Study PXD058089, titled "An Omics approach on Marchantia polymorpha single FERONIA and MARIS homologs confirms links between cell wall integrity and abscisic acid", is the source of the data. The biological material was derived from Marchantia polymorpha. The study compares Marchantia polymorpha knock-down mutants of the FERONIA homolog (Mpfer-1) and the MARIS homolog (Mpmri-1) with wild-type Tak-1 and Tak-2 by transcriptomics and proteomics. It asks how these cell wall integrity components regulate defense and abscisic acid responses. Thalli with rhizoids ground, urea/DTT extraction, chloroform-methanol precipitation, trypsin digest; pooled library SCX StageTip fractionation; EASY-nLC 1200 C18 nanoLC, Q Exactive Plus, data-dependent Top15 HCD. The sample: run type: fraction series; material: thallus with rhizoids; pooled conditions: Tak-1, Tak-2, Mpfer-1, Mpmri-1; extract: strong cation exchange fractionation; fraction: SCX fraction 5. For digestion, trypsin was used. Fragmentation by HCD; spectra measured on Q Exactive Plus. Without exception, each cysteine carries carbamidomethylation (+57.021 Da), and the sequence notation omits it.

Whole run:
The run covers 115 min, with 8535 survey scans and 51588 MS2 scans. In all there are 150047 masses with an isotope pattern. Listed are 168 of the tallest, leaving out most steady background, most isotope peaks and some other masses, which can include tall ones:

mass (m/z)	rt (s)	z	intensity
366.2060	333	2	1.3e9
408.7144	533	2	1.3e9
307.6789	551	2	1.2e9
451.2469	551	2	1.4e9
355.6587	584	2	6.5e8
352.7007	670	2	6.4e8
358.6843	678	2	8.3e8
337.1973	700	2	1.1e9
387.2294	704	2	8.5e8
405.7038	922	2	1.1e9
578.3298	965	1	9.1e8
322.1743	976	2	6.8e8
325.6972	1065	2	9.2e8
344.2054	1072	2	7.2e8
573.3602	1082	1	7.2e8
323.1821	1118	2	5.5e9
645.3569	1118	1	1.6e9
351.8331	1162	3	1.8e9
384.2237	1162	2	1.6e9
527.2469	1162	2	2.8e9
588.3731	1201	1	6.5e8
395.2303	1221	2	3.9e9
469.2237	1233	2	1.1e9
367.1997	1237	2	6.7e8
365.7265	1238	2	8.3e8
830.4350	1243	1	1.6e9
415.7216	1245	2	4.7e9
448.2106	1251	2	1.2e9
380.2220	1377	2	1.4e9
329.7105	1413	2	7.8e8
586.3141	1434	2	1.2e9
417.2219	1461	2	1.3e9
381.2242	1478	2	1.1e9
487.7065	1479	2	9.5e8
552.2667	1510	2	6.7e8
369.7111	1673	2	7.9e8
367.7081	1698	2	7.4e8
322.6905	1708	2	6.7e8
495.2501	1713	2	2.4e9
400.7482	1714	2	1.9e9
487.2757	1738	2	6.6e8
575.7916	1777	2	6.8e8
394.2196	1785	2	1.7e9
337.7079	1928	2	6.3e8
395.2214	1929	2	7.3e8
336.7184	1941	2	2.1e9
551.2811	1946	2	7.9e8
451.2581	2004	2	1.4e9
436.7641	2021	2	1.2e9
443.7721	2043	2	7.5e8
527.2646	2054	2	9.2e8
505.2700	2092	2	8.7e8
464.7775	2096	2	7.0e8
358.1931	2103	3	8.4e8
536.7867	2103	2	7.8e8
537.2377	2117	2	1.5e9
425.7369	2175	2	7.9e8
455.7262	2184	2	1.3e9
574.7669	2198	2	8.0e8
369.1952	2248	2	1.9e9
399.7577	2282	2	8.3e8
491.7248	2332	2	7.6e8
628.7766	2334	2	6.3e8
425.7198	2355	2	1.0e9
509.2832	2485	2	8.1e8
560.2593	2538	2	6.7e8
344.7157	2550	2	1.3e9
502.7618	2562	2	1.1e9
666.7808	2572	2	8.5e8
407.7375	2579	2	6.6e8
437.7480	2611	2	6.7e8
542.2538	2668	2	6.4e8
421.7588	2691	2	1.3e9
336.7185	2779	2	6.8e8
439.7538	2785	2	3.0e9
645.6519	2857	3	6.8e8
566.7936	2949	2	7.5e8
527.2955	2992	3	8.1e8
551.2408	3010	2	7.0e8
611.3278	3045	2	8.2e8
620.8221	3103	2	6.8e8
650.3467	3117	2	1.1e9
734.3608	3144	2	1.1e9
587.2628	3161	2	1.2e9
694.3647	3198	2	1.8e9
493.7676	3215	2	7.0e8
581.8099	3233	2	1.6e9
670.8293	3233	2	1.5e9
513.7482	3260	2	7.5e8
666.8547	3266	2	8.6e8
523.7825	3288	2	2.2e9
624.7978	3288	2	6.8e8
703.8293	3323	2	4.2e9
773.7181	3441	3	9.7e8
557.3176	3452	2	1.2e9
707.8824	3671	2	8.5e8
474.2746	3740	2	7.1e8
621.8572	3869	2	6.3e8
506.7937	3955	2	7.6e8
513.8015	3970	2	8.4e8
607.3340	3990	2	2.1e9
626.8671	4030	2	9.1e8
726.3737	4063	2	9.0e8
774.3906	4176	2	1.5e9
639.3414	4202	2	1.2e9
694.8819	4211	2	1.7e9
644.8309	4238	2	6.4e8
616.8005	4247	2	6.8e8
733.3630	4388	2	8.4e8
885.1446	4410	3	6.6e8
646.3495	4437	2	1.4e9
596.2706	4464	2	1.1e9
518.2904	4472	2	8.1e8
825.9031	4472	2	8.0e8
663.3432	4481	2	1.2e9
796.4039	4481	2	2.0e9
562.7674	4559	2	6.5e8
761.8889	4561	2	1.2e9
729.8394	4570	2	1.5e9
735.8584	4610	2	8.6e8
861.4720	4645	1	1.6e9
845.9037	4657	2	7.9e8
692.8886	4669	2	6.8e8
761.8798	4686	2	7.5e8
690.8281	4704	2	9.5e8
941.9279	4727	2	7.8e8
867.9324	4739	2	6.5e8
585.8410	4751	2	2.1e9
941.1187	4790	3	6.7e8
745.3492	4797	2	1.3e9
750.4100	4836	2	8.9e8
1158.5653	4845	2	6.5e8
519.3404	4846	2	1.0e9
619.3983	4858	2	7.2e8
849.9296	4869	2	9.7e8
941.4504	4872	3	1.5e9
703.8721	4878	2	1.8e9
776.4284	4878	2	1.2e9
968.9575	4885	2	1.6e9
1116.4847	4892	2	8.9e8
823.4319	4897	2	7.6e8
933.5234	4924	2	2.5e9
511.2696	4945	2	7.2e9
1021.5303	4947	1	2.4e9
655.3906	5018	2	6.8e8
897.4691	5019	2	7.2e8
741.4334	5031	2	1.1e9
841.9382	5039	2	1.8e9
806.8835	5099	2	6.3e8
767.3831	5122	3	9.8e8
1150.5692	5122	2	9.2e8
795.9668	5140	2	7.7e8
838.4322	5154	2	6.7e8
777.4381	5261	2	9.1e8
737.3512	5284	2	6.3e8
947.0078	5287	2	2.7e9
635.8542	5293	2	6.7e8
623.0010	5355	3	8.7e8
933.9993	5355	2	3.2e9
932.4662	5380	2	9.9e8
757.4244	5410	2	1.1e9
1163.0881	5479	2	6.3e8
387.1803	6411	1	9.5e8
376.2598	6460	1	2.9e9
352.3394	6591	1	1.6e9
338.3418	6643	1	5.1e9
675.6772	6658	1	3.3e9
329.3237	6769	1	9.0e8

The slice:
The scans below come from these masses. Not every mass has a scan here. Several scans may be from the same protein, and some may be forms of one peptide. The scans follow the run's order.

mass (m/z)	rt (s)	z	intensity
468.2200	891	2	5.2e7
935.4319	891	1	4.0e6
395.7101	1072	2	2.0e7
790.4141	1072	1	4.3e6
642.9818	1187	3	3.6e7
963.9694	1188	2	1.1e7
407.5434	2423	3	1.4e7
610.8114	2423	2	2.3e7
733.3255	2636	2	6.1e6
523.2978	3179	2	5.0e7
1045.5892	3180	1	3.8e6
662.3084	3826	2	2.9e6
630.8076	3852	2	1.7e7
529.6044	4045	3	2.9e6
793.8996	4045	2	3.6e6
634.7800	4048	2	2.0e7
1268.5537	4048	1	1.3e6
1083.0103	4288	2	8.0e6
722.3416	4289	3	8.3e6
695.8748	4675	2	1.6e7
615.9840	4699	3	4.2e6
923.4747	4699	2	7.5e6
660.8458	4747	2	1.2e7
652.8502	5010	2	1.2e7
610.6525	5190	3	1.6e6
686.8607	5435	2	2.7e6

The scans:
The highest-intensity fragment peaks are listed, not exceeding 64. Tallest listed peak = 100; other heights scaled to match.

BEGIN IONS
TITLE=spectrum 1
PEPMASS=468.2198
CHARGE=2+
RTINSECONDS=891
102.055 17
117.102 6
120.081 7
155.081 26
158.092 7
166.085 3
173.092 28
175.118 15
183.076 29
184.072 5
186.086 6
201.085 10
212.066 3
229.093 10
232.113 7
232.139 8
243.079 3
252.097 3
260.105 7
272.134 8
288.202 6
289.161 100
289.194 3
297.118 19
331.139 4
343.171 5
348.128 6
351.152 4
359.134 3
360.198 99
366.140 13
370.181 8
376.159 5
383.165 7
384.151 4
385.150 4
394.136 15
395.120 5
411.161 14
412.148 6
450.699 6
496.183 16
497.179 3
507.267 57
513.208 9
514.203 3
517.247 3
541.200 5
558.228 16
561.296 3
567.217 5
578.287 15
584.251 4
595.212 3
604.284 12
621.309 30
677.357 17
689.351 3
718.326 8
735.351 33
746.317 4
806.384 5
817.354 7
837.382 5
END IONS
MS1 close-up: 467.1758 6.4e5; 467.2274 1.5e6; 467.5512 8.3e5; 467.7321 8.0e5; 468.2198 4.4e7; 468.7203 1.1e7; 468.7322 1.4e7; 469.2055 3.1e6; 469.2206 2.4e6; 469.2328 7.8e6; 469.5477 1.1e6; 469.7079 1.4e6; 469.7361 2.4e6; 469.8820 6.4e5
Proposed peptides:
  EANNFAGGR - 99%
Source protein: Pyrophosphate--fructose 6-phosphate 1-phosphotransferase subunit beta (PFP-BETA, A0A176W3Q8)
Matched peaks:
  289.161 y3
  360.198 y4
  507.267 y5
  735.351 y7
  621.309 y6
  183.076 b2-H2O
  173.092 a2
  297.118 b3-H2O
  102.055 a1
  558.228 b5-H2O
  175.118 y1
  411.161 b4-H2O
  604.284 y6-NH3
  229.093 NN internal
  201.085 b2
  232.139 y2
  718.326 y7-NH3
  272.134 y3-NH3
  158.092 y1-NH3
  120.081 Imm-F
  186.086 AN internal
  412.148 b4-NH3
  376.159 NNF internal
  806.384 y8
  343.171 y4-NH3

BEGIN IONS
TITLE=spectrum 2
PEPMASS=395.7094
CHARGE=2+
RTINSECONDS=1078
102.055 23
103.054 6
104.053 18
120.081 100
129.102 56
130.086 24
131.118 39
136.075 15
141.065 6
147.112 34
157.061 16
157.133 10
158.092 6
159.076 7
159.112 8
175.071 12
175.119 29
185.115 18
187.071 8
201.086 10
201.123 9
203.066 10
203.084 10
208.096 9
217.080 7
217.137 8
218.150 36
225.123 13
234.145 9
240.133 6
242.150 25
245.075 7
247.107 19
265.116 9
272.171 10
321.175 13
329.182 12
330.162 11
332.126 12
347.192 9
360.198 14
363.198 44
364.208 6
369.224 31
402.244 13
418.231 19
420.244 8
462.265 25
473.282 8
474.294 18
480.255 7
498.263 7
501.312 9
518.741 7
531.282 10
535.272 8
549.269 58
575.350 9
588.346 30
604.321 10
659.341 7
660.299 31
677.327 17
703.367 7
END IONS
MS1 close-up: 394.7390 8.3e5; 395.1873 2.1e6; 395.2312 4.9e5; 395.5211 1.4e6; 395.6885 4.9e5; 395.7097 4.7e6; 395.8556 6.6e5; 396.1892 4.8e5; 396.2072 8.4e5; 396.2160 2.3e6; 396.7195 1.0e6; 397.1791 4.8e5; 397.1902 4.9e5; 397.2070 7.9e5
Proposed peptides:
  LQMAEAK - 99%
Source protein: SH3 domain-containing protein (Mp_7g18190, A0AAF6C106)
Matched peaks:
  549.269 y5
  129.102 y1-H2O
  218.150 y2
  147.112 y1
  660.299 y6-NH3
  242.150 b2
  130.086 y1-NH3
  102.055 Imm-E
  418.231 y4
  104.053 Imm-M
  677.327 y6
  225.123 b2-NH3
  332.126 MAE internal
  329.182 y3-H2O
  330.162 y3-NH3
  201.123 y2-NH3
  347.192 y3

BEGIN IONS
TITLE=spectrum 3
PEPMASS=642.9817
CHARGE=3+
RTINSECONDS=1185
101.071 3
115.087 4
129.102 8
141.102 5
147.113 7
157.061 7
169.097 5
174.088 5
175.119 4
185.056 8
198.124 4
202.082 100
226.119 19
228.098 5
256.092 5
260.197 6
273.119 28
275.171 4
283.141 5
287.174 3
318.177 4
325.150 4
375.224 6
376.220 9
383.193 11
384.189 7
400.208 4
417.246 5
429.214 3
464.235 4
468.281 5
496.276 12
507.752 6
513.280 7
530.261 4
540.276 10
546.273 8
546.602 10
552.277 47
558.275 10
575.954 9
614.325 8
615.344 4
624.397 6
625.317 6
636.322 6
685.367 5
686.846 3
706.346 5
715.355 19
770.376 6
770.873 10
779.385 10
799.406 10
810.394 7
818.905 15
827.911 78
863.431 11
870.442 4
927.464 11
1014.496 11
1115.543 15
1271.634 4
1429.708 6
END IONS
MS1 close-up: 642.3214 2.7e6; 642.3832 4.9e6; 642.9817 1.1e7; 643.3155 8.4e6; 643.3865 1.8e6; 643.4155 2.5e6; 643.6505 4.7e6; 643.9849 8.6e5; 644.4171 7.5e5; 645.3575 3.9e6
Proposed peptides:
  SNAPQGTGVTSGANATHTQK - 99%
Source protein: SH3 domain-containing protein (Mp_7g18190, A0AAF6C106)
Matched peaks:
  202.082 b2
  827.911 y17++
  552.277 y17+++
  273.119 b3
  226.119 PQ internal
  715.355 y15++
  1115.543 y11
  818.905 y17-H2O++
  927.464 y9
  1014.496 y10
  863.431 y18++
  799.406 y7
  770.873 y16-NH3++
  779.385 y16++
  558.275 y11++
  540.276 PQGTGV internal
  376.220 y3
  575.954 y18+++
  614.325 y5
  185.056 b2-NH3
  129.102 y1-H2O
  384.189 PQGT internal
  147.113 y1
  513.280 y4
  770.376 y16-H2O++
  1429.708 y15
  636.322 y13++
  507.752 y10++
  283.141 NAP internal
  174.088 a2
  256.092 b3-NH3
  685.367 y6
  169.097 AP internal
  141.102 AP-CO internal
  706.346 y15-H2O++
  870.442 y8
  1271.634 y13
  464.235 y9++
  400.208 y7++
  275.171 y2
  198.124 PQ-CO internal
  686.846 y14++
  101.071 Imm-Q

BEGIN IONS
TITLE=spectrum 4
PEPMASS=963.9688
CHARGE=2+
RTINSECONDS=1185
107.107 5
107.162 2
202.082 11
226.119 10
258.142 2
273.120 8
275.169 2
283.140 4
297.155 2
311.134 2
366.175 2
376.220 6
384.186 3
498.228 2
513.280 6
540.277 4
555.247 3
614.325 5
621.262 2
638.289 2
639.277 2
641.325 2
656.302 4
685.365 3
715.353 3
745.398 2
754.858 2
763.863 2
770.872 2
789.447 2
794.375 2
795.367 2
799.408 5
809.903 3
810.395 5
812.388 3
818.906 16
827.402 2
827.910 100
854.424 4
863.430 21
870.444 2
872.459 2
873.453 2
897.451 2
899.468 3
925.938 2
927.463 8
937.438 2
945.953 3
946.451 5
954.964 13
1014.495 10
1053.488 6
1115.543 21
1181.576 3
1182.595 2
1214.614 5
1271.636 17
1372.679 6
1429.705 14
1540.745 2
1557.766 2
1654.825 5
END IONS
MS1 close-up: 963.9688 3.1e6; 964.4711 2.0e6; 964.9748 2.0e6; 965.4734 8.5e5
The same neutral mass as scan 3, at another charge and at about the same time. Shared peaks include scan 3's y9, y10, y11, y13, y15, y15++, y17++ and y18++.
Proposed peptides:
  SNAPQGTGVTSGANATHTQK - 99%
Source protein: SH3 domain-containing protein (Mp_7g18190, A0AAF6C106)
Matched peaks:
  827.910 y17++
  1115.543 y11
  863.430 y18++
  1271.636 y13
  818.906 y17-H2O++
  1429.705 y15
  954.964 precursor-H2O++
  202.082 b2
  226.119 PQ internal
  1014.495 y10
  273.120 b3
  927.463 y9
  1372.679 y14
  376.220 y3
  513.280 y4
  1654.825 y17
  1214.614 y12
  799.408 y7
  614.325 y5
  656.302 b7
  283.140 NAP internal
  540.277 PQGTGV internal
  854.424 y18-H2O++
  812.388 b9
  685.365 y6
  555.247 b6
  384.186 PQGT internal
  715.353 y15++
  794.375 b9-H2O
  639.277 b7-NH3
  638.289 b7-H2O
  870.444 y8
  770.872 y16-NH3++
  498.228 b5
  1540.745 y16-NH3
  795.367 b9-NH3
  297.155 APQ internal
  1557.766 y16
  275.169 y2
  258.142 y2-NH3

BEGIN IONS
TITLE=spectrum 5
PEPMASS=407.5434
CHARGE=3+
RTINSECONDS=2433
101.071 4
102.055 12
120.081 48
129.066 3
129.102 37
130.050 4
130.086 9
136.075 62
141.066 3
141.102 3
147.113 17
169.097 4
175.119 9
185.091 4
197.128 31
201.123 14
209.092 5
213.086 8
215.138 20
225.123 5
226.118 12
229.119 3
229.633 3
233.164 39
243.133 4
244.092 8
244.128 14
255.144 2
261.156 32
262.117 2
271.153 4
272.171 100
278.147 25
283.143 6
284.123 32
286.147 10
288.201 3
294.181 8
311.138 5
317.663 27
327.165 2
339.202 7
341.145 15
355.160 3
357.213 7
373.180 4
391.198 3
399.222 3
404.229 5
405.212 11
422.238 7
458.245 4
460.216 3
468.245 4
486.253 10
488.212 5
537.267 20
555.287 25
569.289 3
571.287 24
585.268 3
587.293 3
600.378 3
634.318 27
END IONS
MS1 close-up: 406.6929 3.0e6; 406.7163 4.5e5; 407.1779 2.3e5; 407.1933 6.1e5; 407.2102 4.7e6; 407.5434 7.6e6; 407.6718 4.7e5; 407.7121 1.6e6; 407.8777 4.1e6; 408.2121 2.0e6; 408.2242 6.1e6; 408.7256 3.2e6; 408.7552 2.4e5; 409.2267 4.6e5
Proposed peptides:
  DKIETPDQFK - 99%
Source protein: Pyrophosphate--fructose 6-phosphate 1-phosphotransferase subunit beta (PFP-BETA, A0A176W3Q8)
Matched peaks:
  120.081 Imm-F
  129.102 y1-H2O
  317.663 y5++
  634.318 y5
  537.267 y4
  147.113 y1
  341.145 PDQ internal
  244.128 b2
  102.055 Imm-E
  226.118 b2-H2O
  405.212 y3-NH3
  486.253 b4
  130.086 y1-NH3
  294.181 y2
  422.238 y3
  339.202 b3-H2O
  357.213 b3
  404.229 y3-H2O
  488.212 PDQF internal
  101.071 Imm-Q
  468.245 b4-H2O
  569.289 b5-H2O

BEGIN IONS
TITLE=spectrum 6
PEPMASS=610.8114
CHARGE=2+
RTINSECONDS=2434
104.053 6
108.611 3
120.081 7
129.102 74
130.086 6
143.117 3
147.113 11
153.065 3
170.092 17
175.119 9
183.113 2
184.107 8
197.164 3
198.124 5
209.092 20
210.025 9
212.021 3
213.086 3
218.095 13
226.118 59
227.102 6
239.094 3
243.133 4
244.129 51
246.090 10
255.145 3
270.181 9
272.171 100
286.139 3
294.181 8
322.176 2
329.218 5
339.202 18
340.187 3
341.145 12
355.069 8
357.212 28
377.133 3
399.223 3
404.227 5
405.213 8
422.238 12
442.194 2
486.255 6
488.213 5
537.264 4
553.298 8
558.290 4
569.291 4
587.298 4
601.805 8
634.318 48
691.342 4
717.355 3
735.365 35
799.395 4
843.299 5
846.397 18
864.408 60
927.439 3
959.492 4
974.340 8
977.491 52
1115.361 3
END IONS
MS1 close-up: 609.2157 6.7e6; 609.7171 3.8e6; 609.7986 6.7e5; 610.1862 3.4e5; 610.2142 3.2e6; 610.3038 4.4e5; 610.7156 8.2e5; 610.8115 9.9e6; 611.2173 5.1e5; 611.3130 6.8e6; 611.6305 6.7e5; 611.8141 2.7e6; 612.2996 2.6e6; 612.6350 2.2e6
Same neutral mass as scan 5, at another charge and at about the same time. Shared peaks include scan 5's b2, b3, b4, y1, y2, y3, y4 and y5.
Proposed peptides:
  DKIETPDQFK - 99%
Source protein: Pyrophosphate--fructose 6-phosphate 1-phosphotransferase subunit beta (PFP-BETA, A0A176W3Q8)
Matched peaks:
  129.102 y1-H2O
  864.408 y7
  226.118 b2-H2O
  977.491 y8
  244.129 b2
  634.318 y5
  735.365 y6
  357.212 b3
  339.202 b3-H2O
  846.397 y7-H2O
  422.238 y3
  341.145 PDQ internal
  147.113 y1
  553.298 y9++
  601.805 precursor-H2O++
  294.181 y2
  405.213 y3-NH3
  120.081 Imm-F
  227.102 b2-NH3
  130.086 y1-NH3
  486.255 b4
  329.218 a3
  404.227 y3-H2O
  488.213 PDQF internal
  587.298 b5
  537.264 y4
  569.291 b5-H2O
  243.133 IE internal
  340.187 b3-NH3
  927.439 b8
  213.086 PD internal
  717.355 y6-H2O
  442.194 TPDQ internal

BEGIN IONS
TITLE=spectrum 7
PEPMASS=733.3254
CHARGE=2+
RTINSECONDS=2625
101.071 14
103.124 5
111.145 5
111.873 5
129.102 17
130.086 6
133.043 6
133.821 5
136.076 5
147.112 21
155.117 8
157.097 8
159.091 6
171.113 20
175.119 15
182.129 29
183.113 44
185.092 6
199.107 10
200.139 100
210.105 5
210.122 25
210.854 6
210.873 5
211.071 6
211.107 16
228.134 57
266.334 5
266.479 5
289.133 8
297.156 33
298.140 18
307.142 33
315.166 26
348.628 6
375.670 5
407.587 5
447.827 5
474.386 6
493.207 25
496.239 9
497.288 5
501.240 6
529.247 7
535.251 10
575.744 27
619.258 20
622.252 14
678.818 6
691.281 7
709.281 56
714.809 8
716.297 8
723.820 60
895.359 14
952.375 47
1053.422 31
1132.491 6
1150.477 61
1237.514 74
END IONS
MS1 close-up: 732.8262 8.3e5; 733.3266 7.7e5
Proposed peptides:
  QVSPTGWSEGECK picked at isotope +1 - 99%
Source protein: SH3 domain-containing protein (Mp_7g18190, A0AAF6C106)
Matched peaks:
  200.139 a2
  1237.514 y11
  1150.477 y10
  723.820 precursor-H2O++
  228.134 b2
  709.281 y6
  952.375 y8
  297.156 b3-H2O
  307.142 y2
  1053.422 y9
  575.744 y10++
  315.166 b3
  210.122 b2-H2O
  493.207 y4
  147.112 y1
  619.258 y11++
  171.113 PT-CO internal
  298.140 b3-NH3
  129.102 y1-H2O
  211.107 b2-NH3
  895.359 y7
  622.252 y5
  101.071 a1
  199.107 PT internal
  496.239 b5-NH3
  289.133 y2-H2O
  157.097 SP-CO internal
  185.092 SP internal
  130.086 y1-NH3
  159.091 Imm-W
  133.043 Imm-C(cam)

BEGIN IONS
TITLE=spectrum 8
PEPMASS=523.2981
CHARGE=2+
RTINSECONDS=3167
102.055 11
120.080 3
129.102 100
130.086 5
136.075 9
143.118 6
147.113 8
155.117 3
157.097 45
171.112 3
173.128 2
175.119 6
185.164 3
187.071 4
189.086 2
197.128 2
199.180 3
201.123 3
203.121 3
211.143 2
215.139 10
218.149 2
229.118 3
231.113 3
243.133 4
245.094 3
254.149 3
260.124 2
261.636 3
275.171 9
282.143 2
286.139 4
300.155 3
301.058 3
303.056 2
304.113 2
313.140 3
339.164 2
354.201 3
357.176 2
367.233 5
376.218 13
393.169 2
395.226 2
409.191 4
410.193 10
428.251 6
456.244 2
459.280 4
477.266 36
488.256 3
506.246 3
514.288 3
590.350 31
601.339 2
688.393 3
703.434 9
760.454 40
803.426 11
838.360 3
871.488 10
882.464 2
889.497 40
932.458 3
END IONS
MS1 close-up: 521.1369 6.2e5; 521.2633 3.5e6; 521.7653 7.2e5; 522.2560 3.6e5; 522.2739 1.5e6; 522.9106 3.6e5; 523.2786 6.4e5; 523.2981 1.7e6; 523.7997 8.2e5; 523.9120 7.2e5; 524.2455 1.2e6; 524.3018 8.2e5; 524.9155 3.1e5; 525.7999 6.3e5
Proposed peptides:
  GVEGLITTGAK - 99%
Source protein: SH3 domain-containing protein (Mp_7g18190, A0AAF6C106)
Matched peaks:
  129.102 a2
  157.097 b2
  889.497 y9
  760.454 y8
  477.266 y5
  590.350 y6
  376.218 y4
  102.055 Imm-E
  871.488 y9-H2O
  215.139 IT internal
  275.171 y3
  703.434 y7
  147.113 y1
  428.251 a5
  143.118 GL-CO internal
  130.086 y1-NH3
  187.071 EG internal
  286.139 b3
  201.123 y2-NH3
  514.288 precursor-H2O++
  300.155 EGL internal
  171.112 GL internal
  229.118 VE internal
  282.143 EGL-H2O internal
  197.128 IT-H2O internal
  260.124 TTG internal
  456.244 b5
  218.149 y2

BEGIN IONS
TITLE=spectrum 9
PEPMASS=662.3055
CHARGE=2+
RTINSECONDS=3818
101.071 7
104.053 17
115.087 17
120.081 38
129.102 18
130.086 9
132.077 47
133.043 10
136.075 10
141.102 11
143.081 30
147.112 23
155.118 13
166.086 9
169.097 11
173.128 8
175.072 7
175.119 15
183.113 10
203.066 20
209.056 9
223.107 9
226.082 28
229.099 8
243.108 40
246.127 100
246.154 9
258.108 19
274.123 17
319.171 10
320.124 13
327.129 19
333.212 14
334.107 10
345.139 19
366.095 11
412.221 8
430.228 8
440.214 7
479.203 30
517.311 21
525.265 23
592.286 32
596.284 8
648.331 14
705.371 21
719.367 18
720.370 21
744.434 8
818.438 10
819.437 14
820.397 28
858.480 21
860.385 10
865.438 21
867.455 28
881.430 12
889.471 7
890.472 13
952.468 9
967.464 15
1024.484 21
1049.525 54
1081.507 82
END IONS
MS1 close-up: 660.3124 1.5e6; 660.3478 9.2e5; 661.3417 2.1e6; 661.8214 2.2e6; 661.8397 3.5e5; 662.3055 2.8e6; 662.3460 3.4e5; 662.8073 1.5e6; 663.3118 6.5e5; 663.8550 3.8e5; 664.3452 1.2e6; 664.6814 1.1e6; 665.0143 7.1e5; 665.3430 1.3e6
Proposed peptides:
  NQGGFDIICSGR - 90%
Source protein: Pyrophosphate--fructose 6-phosphate 1-phosphotransferase subunit beta (PFP-BETA, A0A176W3Q8)
Matched peaks:
  1081.507 y10
  243.108 b2
  120.081 Imm-F
  592.286 y5
  479.203 y4
  820.397 y7
  226.082 b2-NH3
  705.371 y6
  1024.484 y9
  175.119 y1
  967.464 y8
  319.171 y3
  133.043 Imm-C(cam)
  596.284 y11-H2O++
  101.071 Imm-Q
Probable second peptide in the scan: GDFLAVAGGGSGSVK (2+, m/z 661.34): y1 147.112, b3 320.124, y3 333.212, y8 648.331, y9 719.367, y10 818.438, y11 889.471

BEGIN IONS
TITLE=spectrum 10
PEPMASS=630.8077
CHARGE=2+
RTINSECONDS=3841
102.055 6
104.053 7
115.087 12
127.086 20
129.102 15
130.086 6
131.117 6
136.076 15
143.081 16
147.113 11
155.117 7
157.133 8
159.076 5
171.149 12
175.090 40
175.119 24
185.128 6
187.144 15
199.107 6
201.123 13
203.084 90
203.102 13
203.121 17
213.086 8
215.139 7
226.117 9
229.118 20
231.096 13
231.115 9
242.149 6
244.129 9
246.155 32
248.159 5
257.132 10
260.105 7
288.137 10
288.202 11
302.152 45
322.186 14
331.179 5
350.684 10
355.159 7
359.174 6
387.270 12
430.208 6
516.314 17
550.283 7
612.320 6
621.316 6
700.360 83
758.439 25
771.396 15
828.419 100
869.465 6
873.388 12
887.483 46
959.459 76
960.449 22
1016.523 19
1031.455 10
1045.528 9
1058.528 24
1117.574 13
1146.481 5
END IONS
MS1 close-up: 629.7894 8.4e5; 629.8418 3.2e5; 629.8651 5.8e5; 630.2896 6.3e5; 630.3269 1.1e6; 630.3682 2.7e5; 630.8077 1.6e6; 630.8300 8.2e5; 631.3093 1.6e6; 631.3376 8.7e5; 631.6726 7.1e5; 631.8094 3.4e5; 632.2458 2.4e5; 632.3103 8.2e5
Proposed peptides:
  AMVMGAPLEDAR - 99%
Source protein: SH3 domain-containing protein (Mp_7g18190, A0AAF6C106)
Matched peaks:
  828.419 y8
  203.084 b2
  700.360 y6
  959.459 y9
  302.152 b3
  175.090 a2
  246.155 y2
  1058.528 y10
  175.119 y1
  203.121 MV-CO internal
  350.684 y6++
  288.137 VMG internal
  231.115 MV internal
  226.117 GAP internal
  104.053 Imm-M
  260.105 MGA internal
  359.174 VMGA internal
  102.055 Imm-E

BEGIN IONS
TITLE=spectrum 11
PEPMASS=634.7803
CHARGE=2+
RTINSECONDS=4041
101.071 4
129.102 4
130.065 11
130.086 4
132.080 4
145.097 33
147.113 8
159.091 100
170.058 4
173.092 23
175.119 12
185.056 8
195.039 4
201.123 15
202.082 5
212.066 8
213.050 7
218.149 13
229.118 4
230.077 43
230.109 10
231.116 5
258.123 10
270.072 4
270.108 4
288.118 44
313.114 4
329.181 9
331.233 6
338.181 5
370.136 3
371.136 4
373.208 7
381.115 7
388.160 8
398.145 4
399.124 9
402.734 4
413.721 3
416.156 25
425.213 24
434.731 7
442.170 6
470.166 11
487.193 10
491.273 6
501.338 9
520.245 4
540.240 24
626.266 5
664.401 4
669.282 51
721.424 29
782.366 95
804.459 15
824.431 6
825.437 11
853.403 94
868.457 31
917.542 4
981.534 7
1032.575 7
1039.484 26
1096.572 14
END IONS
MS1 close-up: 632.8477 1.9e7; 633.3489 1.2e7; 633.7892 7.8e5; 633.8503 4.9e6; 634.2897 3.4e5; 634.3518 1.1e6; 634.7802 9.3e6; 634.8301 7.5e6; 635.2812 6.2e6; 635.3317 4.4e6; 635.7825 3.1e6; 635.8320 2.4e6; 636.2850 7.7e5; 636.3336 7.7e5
Proposed peptides:
  DNWALEDSYR - 99%
Source protein: Pyrophosphate--fructose 6-phosphate 1-phosphotransferase subunit beta (PFP-BETA, A0A176W3Q8)
Matched peaks:
  159.091 Imm-W
  782.366 y6
  853.403 y7
  669.282 y5
  230.077 b2
  1039.484 y8
  416.156 b3
  540.240 y4
  425.213 y3
  175.119 y1
  470.166 b4-NH3
  487.193 b4
  258.123 WA internal
  212.066 b2-H2O
  388.160 a3
  213.050 b2-NH3
  202.082 a2
  338.181 y2
  626.266 precursor-NH3++
  520.245 y8++
  398.145 b3-H2O
Probable second peptide in the scan: TADIM(+15.99)GYGLIAK (2+, m/z 634.83): y1 147.113, b2 173.092, y2 218.149, b3 288.118, y3 331.233, y5 501.338, y6 664.401, y7 721.424, y8 868.457, y10 1096.572

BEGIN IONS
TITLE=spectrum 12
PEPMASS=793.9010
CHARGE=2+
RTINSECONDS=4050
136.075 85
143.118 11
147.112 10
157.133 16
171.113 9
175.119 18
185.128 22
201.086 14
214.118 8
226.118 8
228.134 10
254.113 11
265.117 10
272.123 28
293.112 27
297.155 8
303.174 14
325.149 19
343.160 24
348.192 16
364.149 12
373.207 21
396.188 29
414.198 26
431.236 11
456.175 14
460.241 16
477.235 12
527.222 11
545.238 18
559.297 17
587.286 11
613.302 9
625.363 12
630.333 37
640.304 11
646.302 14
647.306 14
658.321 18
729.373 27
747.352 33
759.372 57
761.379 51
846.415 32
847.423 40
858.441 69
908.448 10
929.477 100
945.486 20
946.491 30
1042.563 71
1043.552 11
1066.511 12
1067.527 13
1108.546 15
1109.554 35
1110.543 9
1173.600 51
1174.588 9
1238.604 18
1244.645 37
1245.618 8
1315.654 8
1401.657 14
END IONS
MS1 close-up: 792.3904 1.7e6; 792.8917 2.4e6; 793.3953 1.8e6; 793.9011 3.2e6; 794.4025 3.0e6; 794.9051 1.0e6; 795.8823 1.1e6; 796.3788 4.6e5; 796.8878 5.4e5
Proposed peptides:
  EAAAAMLAVEAQQQR - 99%
Source protein: SH3 domain-containing protein (Mp_7g18190, A0AAF6C106)
Matched peaks:
  929.477 y8
  1042.563 y9
  858.441 y7
  759.372 y6
  1173.600 y10
  1244.645 y11
  630.333 y5
  396.188 b5-H2O
  272.123 b3
  414.198 b5
  343.160 b4
  185.128 LA internal
  325.149 b4-H2O
  658.321 b7
  175.119 y1
  545.238 b6
  559.297 y4
  157.133 LA-CO internal
  201.086 b2
  303.174 y2
  431.236 y3
  527.222 b6-H2O
  254.113 b3-H2O
  143.118 AV-CO internal
  613.302 y5-NH3
  171.113 AV internal
  214.118 AAA internal

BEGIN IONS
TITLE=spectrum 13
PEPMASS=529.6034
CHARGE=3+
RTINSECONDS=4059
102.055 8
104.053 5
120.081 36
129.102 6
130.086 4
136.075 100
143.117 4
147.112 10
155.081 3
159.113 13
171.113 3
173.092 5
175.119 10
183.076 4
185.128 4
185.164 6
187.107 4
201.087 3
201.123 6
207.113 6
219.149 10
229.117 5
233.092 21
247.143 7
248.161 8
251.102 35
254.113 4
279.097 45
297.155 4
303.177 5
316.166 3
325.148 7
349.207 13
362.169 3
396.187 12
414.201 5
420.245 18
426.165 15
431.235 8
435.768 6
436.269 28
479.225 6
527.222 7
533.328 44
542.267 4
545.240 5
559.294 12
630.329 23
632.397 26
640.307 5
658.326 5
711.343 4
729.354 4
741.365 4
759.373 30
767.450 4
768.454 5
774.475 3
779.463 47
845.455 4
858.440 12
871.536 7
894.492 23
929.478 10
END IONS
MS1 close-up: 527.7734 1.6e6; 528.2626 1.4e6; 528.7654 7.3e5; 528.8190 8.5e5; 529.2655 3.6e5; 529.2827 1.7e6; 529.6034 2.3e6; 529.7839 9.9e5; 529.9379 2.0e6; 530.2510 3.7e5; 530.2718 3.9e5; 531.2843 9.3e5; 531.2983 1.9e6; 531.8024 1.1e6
The same neutral mass as scan 12, in a different charge state and at about the same time. The peaks in common include that scan's y1, y2, y3, y4, y5, y6, y7 and y8.
Proposed peptides:
  EAAAAMLAVEAQQQR - 99%
Source protein: SH3 domain-containing protein (Mp_7g18190, A0AAF6C106)
Matched peaks:
  759.373 y6
  630.329 y5
  559.294 y4
  858.440 y7
  396.187 b5-H2O
  175.119 y1
  929.478 y8
  431.235 y3
  102.055 a1
  325.148 b4-H2O
  527.222 b6-H2O
  640.307 b7-H2O
  173.092 a2
  104.053 Imm-M
  303.177 y2
  545.240 b6
  658.326 b7
  414.201 b5
  729.354 b8
  183.076 b2-H2O
  741.365 y6-H2O
  254.113 b3-H2O
  542.267 y4-NH3
  711.343 b8-H2O
  201.087 b2
  316.166 AML internal
Probable second peptide in the scan: YDFVIATTK (2+, m/z 529.28): y1 147.112, y2 248.161, b2 279.097, y3 349.207, y4 420.245, b3 426.165, y5 533.328, y6 632.397, y7 779.463, y8 894.492

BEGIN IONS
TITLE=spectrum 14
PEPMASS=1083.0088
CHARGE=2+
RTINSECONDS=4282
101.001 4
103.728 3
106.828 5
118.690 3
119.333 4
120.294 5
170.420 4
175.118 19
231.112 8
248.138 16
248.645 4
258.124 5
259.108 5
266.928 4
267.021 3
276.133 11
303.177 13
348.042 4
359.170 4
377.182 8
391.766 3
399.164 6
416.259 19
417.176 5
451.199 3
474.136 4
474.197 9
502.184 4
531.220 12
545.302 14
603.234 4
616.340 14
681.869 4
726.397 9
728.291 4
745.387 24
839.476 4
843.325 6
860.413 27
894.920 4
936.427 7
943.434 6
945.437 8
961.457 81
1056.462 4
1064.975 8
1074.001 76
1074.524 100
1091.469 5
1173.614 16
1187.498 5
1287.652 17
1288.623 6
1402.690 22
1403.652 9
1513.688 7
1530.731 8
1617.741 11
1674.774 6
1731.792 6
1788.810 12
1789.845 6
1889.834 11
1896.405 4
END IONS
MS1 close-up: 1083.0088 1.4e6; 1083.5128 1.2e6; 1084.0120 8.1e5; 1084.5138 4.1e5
Proposed peptides:
  QFTGGGSQDNVITDEAELQR - 99%
Source protein: SH3 domain-containing protein (Mp_7g18190, A0AAF6C106)
Matched peaks:
  1074.524 y9
  961.457 y8
  1074.001 precursor-H2O++
  860.413 y7
  745.387 y6
  1402.690 y12
  175.118 y1
  416.259 y3
  1287.652 y11
  1173.614 y10
  248.138 a2
  545.302 y4
  616.340 y5
  303.177 y2
  531.220 b6-NH3
  1788.810 y17
  276.133 b2
  1617.741 y14
  474.197 b5-NH3
  377.182 b3
  945.437 y18++
  1530.731 y13
  936.427 y18-H2O++
  1513.688 y13-NH3
  943.434 y8-H2O
  1731.792 y16
  1674.774 y15
  1091.469 b11
  258.124 b2-H2O
  259.108 b2-NH3
  417.176 b4-NH3
  894.920 y17++
  359.170 b3-H2O

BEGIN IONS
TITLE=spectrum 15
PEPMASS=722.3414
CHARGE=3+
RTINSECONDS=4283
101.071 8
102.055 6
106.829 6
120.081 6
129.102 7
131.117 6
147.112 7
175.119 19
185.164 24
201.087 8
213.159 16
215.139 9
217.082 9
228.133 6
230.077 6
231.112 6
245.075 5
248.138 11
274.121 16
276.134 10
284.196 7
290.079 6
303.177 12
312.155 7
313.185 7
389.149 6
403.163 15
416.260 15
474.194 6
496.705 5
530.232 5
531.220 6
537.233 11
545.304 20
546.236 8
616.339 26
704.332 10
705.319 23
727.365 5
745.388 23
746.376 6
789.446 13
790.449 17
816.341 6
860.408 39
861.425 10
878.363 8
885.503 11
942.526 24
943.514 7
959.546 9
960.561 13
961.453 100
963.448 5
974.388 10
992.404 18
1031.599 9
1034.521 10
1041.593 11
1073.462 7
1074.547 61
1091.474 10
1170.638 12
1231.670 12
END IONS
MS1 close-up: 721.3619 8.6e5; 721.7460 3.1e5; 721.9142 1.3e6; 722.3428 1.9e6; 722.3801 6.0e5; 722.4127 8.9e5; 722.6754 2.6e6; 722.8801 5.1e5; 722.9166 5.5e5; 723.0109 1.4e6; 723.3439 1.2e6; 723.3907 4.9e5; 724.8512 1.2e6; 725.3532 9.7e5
Same neutral mass as scan 14, at another charge and at about the same time. Recurring here: scan 14's y2, y3, y4, y5, y6, y7, y8 and y9.
Proposed peptides:
  QFTGGGSQDNVITDEAELQR - 99%
Source protein: SH3 domain-containing protein (Mp_7g18190, A0AAF6C106)
Matched peaks:
  961.453 y8
  1074.547 y9
  860.408 y7
  616.339 y5
  185.164 VI-CO internal
  745.388 y6
  545.304 y4
  175.119 y1
  992.404 b10
  213.159 VI internal
  416.260 y3
  303.177 y2
  248.138 a2
  1091.474 b11
  276.134 b2
  974.388 b10-H2O
  217.082 TD internal
  215.139 IT internal
  201.087 EA internal
  101.071 a1
  878.363 b9
  1073.462 b11-H2O
  120.081 Imm-F
  230.077 DN internal
  474.194 b5-NH3
  102.055 Imm-E
  531.220 b6-NH3
  727.365 y6-H2O
  530.232 b6-H2O
  245.075 DE internal
Probable second peptide in the scan: ICEVGPALTELNK (2+, m/z 722.38): y1 147.112, b2 274.121, b3 403.163, y8 885.503, y9 942.526, y10 1041.593, y11 1170.638

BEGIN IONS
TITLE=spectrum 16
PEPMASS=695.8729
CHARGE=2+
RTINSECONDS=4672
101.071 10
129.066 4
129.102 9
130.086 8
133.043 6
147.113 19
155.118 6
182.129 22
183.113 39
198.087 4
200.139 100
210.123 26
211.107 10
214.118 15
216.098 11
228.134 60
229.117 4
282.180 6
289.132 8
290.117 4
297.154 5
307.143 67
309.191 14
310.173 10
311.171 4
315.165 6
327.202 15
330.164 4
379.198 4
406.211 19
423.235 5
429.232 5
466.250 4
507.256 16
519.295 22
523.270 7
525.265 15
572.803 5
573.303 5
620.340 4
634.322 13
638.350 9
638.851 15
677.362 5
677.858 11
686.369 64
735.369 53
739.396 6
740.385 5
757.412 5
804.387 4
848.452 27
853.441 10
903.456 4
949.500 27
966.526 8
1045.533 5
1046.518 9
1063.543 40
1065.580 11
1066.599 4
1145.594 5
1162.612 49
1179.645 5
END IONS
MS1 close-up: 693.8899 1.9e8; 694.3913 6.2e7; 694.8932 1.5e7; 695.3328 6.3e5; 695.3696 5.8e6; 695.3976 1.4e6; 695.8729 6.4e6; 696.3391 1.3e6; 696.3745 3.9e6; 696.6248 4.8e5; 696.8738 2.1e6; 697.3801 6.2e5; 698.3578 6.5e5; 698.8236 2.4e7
Proposed peptides:
  QVVNTITDLVCK picked at isotope +1 - 99%
Source protein: Pyrophosphate--fructose 6-phosphate 1-phosphotransferase subunit beta (PFP-BETA, A0A176W3Q8)
Matched peaks:
  200.139 a2
  307.143 y2
  686.369 precursor-H2O++
  228.134 b2
  735.369 y6
  1162.612 y10
  1063.543 y9
  949.500 y8
  848.452 y7
  210.123 b2-H2O
  519.295 y4
  406.211 y3
  147.113 y1
  327.202 b3
  525.265 b5-NH3
  214.118 VN internal
  309.191 b3-H2O
  634.322 y5
  216.098 NT internal
  310.173 b3-NH3
  211.107 b2-NH3
  853.441 b8-H2O
  101.071 a1
  129.102 y1-H2O
  1046.518 y9-NH3
  638.350 b6-NH3
  966.526 b9-H2O
  289.132 y2-H2O
  130.086 y1-NH3
  523.270 y9-H2O++
  315.165 VNT internal
  133.043 Imm-C(cam)
  739.396 b7-NH3
  429.232 TDLV internal
  1145.594 y10-NH3
  297.154 VNT-H2O internal
  423.235 b4-H2O
  1045.533 y9-H2O
  573.303 y10-H2O++ M+1
  572.803 y10-H2O++
  330.164 ITD internal
  229.117 DL internal
  198.087 NT-H2O internal
  466.250 y8-H2O++
  290.117 y2-NH3

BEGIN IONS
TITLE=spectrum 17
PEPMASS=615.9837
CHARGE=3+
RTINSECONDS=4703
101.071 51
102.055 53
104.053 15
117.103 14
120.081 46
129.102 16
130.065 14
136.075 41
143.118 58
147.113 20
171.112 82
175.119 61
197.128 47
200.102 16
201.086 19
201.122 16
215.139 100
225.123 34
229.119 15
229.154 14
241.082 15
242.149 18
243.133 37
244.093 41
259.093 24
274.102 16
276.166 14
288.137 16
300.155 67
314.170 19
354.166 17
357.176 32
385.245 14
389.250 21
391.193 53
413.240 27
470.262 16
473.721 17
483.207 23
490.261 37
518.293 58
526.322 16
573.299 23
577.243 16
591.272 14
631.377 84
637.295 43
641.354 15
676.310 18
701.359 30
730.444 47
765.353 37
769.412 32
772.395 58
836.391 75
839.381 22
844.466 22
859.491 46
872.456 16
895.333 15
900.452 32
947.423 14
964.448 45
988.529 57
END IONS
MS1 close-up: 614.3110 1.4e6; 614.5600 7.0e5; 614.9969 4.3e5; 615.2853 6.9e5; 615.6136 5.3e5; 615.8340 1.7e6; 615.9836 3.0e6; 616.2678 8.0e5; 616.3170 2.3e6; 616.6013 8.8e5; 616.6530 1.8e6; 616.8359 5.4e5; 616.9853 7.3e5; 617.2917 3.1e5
Proposed peptides:
  VAEILDQLQAQM(+15.99)VSER - 99%
Source protein: SH3 domain-containing protein (Mp_7g18190, A0AAF6C106)
Matched peaks:
  171.112 b2
  836.391 y7
  300.155 b3
  175.119 y1
  772.395 y7-CH4SO
  143.118 a2
  102.055 Imm-E
  391.193 y3
  101.071 Imm-Q
  964.448 y8
  637.295 y5
  765.353 y6
  490.261 y4
  900.452 y8-CH4SO
  357.176 LDQ internal
  769.412 b7
  701.359 y6-CH4SO
  413.240 b4
  573.299 y5-CH4SO
  314.170 AEI internal
  473.721 y8-H2O++
  526.322 b5
  470.262 ILDQ internal
  104.053 Imm-M
  641.354 b6
  385.245 a4
  947.423 y8-NH3

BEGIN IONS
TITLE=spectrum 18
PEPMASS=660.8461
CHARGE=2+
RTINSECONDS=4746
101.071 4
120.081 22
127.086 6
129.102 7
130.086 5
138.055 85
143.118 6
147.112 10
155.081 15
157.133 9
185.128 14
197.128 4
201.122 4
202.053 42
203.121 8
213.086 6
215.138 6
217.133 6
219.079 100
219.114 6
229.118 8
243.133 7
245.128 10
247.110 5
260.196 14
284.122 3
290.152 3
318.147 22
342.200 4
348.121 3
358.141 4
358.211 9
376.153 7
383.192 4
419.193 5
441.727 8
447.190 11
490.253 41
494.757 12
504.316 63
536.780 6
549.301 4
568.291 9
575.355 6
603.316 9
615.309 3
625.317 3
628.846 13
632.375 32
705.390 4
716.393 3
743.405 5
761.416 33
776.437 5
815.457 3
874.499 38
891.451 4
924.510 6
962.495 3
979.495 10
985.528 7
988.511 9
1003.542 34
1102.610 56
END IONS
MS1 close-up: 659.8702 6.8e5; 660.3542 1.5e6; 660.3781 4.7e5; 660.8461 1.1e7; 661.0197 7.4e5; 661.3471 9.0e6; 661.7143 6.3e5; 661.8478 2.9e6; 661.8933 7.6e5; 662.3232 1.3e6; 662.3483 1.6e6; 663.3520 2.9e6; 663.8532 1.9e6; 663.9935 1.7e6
Proposed peptides:
  AM(+15.99)VELEGAPFLK - 99%
Source protein: Pyrophosphate--fructose 6-phosphate 1-phosphotransferase subunit beta (PFP-BETA, A0A176W3Q8)
Matched peaks:
  219.079 b2
  504.316 y4
  1102.610 y10
  874.499 y8
  1003.542 y9
  761.416 y7
  632.375 y6
  318.147 b3
  120.081 Imm-F
  155.081 b2-CH4SO
  260.196 y2
  628.846 precursor-CH4SO++
  447.190 b4
  245.128 PF internal
  147.112 y1
  358.211 PFL internal
  229.118 VE internal
  129.102 y1-H2O
  243.133 EL internal
  376.153 M(+15.99)VE internal
  985.528 y9-H2O
  215.138 EL-CO internal
  219.114 M(+15.99)V-CO internal
  575.355 y5
  217.133 PF-CO internal
  247.110 M(+15.99)V internal
  743.405 y7-H2O
  130.086 y1-NH3
  419.193 a4
  383.192 b4-CH4SO
  358.141 M(+15.99)VE-H2O internal
  201.122 VE-CO internal
  342.200 VEL internal
  290.152 a3
  625.317 b6-CH4SO

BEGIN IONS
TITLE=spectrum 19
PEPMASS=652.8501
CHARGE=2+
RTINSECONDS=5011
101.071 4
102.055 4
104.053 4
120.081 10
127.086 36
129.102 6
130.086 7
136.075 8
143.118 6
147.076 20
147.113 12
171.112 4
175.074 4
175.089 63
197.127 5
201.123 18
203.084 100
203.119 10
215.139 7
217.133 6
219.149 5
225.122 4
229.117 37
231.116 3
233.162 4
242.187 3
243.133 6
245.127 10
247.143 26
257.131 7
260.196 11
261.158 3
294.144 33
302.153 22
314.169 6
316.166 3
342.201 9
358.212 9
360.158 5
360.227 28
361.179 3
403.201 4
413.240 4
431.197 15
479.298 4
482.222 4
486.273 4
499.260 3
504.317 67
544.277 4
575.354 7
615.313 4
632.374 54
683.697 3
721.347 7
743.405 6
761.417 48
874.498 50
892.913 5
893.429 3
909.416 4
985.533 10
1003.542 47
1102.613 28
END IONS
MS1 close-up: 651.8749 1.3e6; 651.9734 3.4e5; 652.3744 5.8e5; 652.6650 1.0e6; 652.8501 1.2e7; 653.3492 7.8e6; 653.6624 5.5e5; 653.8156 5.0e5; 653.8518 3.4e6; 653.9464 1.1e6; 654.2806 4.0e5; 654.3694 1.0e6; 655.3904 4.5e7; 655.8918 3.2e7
Compared with scan 18, this peptide measures about 15.99 Da lighter. The peaks in common include that scan's y2, y4, y5, y6, y7, y8, y9 and y10. Moved by the same mass: scan 18's b2 to 203.084, b3 to 302.153, b4 to 431.197.
Proposed peptides:
  AMVELEGAPFLK - 99%
Source protein: Pyrophosphate--fructose 6-phosphate 1-phosphotransferase subunit beta (PFP-BETA, A0A176W3Q8)
Matched peaks:
  203.084 b2
  504.317 y4
  175.089 a2
  632.374 y6
  874.498 y8
  761.417 y7
  1003.542 y9
  229.117 VE internal
  1102.613 y10
  302.153 b3
  201.123 VE-CO internal
  431.197 b4
  147.113 y1
  260.196 y2
  985.533 y9-H2O
  120.081 Imm-F
  245.127 PF internal
  203.119 MV-CO internal
  358.212 PFL internal
  342.201 VEL internal
  215.139 EL-CO internal
  130.086 y1-NH3
  575.354 y5
  743.405 y7-H2O
  217.133 PF-CO internal
  129.102 y1-H2O
  243.133 EL internal
  360.158 MVE internal
  544.277 b5
  233.162 FL-CO internal
  102.055 Imm-E
  403.201 a4
  104.053 Imm-M
  225.122 EL-H2O internal
  231.116 MV internal
  316.166 APF internal
  261.158 FL internal
  242.187 y2-H2O

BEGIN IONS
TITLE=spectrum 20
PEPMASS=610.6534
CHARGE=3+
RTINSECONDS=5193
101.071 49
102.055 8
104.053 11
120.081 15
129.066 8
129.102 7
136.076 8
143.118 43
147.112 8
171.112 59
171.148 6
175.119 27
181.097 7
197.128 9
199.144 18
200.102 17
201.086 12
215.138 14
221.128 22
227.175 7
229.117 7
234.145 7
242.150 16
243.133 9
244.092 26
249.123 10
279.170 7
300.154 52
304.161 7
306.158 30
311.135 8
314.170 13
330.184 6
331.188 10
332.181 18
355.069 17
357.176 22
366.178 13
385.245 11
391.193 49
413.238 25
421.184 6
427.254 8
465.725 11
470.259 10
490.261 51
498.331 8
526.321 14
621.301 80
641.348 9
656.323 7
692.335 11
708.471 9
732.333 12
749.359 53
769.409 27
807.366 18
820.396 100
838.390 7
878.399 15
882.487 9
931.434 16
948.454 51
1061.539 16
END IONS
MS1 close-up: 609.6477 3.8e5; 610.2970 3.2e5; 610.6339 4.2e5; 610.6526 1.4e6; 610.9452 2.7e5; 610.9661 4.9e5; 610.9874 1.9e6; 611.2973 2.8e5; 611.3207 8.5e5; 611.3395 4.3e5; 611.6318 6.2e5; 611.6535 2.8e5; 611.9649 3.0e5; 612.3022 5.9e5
Relative to scan 17, the neutral mass is about 15.99 Da lighter. Recurring here: scan 17's b3, b4, b5, b6, b7, y1, y3 and y4. Moved by the same mass: that scan's y5 to 621.301, y6 to 749.359, y7 to 820.396, y8 to 948.454.
Proposed peptides:
  VAEILDQLQAQMVSER - 99%
Source protein: SH3 domain-containing protein (Mp_7g18190, A0AAF6C106)
Matched peaks:
  820.396 y7
  621.301 y5
  171.112 b2
  749.359 y6
  300.154 b3
  948.454 y8
  490.261 y4
  101.071 Imm-Q
  391.193 y3
  143.118 a2
  175.119 y1
  769.409 b7
  244.092 DQ internal
  413.238 b4
  357.176 LDQ internal
  200.102 QA internal
  1061.539 y9
  242.150 QL internal
  931.434 y8-NH3
  526.321 b5
  215.138 EI-CO internal
  366.178 y6-H2O++
  314.170 AEI internal
  732.333 y6-NH3
  201.086 AE internal
  385.245 a4
  465.725 y8-H2O++
  104.053 Imm-M
  470.259 ILDQ internal
  641.348 b6
  882.487 b8
  243.133 EI internal
  498.331 a5
  427.254 AEIL internal
  102.055 Imm-E
  229.117 LD internal
  304.161 y2
  227.175 IL internal

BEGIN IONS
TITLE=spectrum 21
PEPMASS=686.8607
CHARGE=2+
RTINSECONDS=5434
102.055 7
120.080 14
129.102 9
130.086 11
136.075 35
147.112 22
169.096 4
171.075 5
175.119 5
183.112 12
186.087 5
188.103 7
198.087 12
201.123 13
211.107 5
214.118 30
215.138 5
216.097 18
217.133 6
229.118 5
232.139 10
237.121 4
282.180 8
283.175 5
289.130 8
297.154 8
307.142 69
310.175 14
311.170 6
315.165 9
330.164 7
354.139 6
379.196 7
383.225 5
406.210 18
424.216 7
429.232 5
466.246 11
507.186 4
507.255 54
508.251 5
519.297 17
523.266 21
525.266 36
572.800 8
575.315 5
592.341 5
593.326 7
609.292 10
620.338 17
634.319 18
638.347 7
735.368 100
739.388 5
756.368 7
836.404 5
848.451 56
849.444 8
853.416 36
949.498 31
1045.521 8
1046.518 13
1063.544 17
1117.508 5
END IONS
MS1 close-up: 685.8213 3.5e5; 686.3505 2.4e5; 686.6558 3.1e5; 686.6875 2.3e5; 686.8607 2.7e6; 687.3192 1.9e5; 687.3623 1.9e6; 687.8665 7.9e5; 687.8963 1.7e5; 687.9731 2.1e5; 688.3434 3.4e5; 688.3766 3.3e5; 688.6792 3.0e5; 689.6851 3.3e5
Proposed peptides:
  (-17.03)-QVVNTITDLVCK - 99%
Source protein: Pyrophosphate--fructose 6-phosphate 1-phosphotransferase subunit beta (PFP-BETA, A0A176W3Q8)
Matched peaks:
  735.368 y6
  307.142 y2
  848.451 y7
  507.255 b5-H2O
  525.266 b5
  949.498 y8
  214.118 VN internal
  147.112 y1
  523.266 y9-H2O++
  216.097 NT internal
  406.210 y3
  634.319 y5
  620.338 b6-H2O
  1063.544 y9
  519.297 y4
  310.175 b3
  1046.518 y9-NH3
  201.123 DL-CO internal
  183.112 a2
  198.087 NT-H2O internal
  466.246 y8-H2O++
  130.086 y1-NH3
  315.165 VNT internal
  129.102 y1-H2O
  1045.521 y9-H2O
  289.130 y2-H2O
  282.180 a3
  572.800 y10-H2O++
  297.154 VNT-H2O internal
  424.216 b4
  638.347 b6
  330.164 ITD internal
  188.103 NT-CO internal
  215.138 TI internal
  211.107 b2
  836.404 b8-H2O
  739.388 b7
  229.118 DL internal
  429.232 TDLV internal

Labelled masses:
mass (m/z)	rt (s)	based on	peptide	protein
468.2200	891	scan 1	EANNFAGGR	PFP-BETA
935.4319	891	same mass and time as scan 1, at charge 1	EANNFAGGR	PFP-BETA
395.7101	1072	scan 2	LQMAEAK	SH3 domain-containing protein (A0AAF6C106)
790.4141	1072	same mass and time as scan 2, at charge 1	LQMAEAK	SH3 domain-containing protein (A0AAF6C106)
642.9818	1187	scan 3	SNAPQGTGVTSGANATHTQK	SH3 domain-containing protein (A0AAF6C106)
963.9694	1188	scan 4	SNAPQGTGVTSGANATHTQK	SH3 domain-containing protein (A0AAF6C106)
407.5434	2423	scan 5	DKIETPDQFK	PFP-BETA
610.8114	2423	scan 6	DKIETPDQFK	PFP-BETA
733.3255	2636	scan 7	QVSPTGWSEGECK picked at isotope +1	SH3 domain-containing protein (A0AAF6C106)
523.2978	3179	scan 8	GVEGLITTGAK	SH3 domain-containing protein (A0AAF6C106)
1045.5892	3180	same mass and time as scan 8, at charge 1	GVEGLITTGAK	SH3 domain-containing protein (A0AAF6C106)
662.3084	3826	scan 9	NQGGFDIICSGR	PFP-BETA
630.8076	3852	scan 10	AMVMGAPLEDAR	SH3 domain-containing protein (A0AAF6C106)
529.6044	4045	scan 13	EAAAAMLAVEAQQQR	SH3 domain-containing protein (A0AAF6C106)
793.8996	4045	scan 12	EAAAAMLAVEAQQQR	SH3 domain-containing protein (A0AAF6C106)
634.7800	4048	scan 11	DNWALEDSYR	PFP-BETA
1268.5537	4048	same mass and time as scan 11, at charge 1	DNWALEDSYR	PFP-BETA
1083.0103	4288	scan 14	QFTGGGSQDNVITDEAELQR	SH3 domain-containing protein (A0AAF6C106)
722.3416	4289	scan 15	QFTGGGSQDNVITDEAELQR	SH3 domain-containing protein (A0AAF6C106)
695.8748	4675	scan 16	QVVNTITDLVCK picked at isotope +1	PFP-BETA
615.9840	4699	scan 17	VAEILDQLQAQM(+15.99)VSER	SH3 domain-containing protein (A0AAF6C106)
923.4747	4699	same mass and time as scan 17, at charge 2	VAEILDQLQAQM(+15.99)VSER	SH3 domain-containing protein (A0AAF6C106)
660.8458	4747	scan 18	AM(+15.99)VELEGAPFLK	PFP-BETA
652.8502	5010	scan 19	AMVELEGAPFLK	PFP-BETA
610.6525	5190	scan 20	VAEILDQLQAQMVSER	SH3 domain-containing protein (A0AAF6C106)
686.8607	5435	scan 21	(-17.03)-QVVNTITDLVCK	PFP-BETA

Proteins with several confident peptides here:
- Scans 1, 5, 6, 9, 11, 16, 18, 19 and 21: 6 peptides of Pyrophosphate--fructose 6-phosphate 1-phosphotransferase subunit beta (PFP-BETA, A0A176W3Q8). These scans cover residues 10-18, 155-176, 306-317, 511-522 and 528-537 of its 565 residues.
- Scans 2, 3, 4, 7, 8, 10, 12, 13, 14, 15, 17 and 20: 8 peptides of SH3 domain-containing protein (Mp_7g18190, A0AAF6C106). These scans cover residues 25-44, 68-78, 139-150, 190-196, 210-224, 244-259, 294-313 and 345-357 of its 383 residues.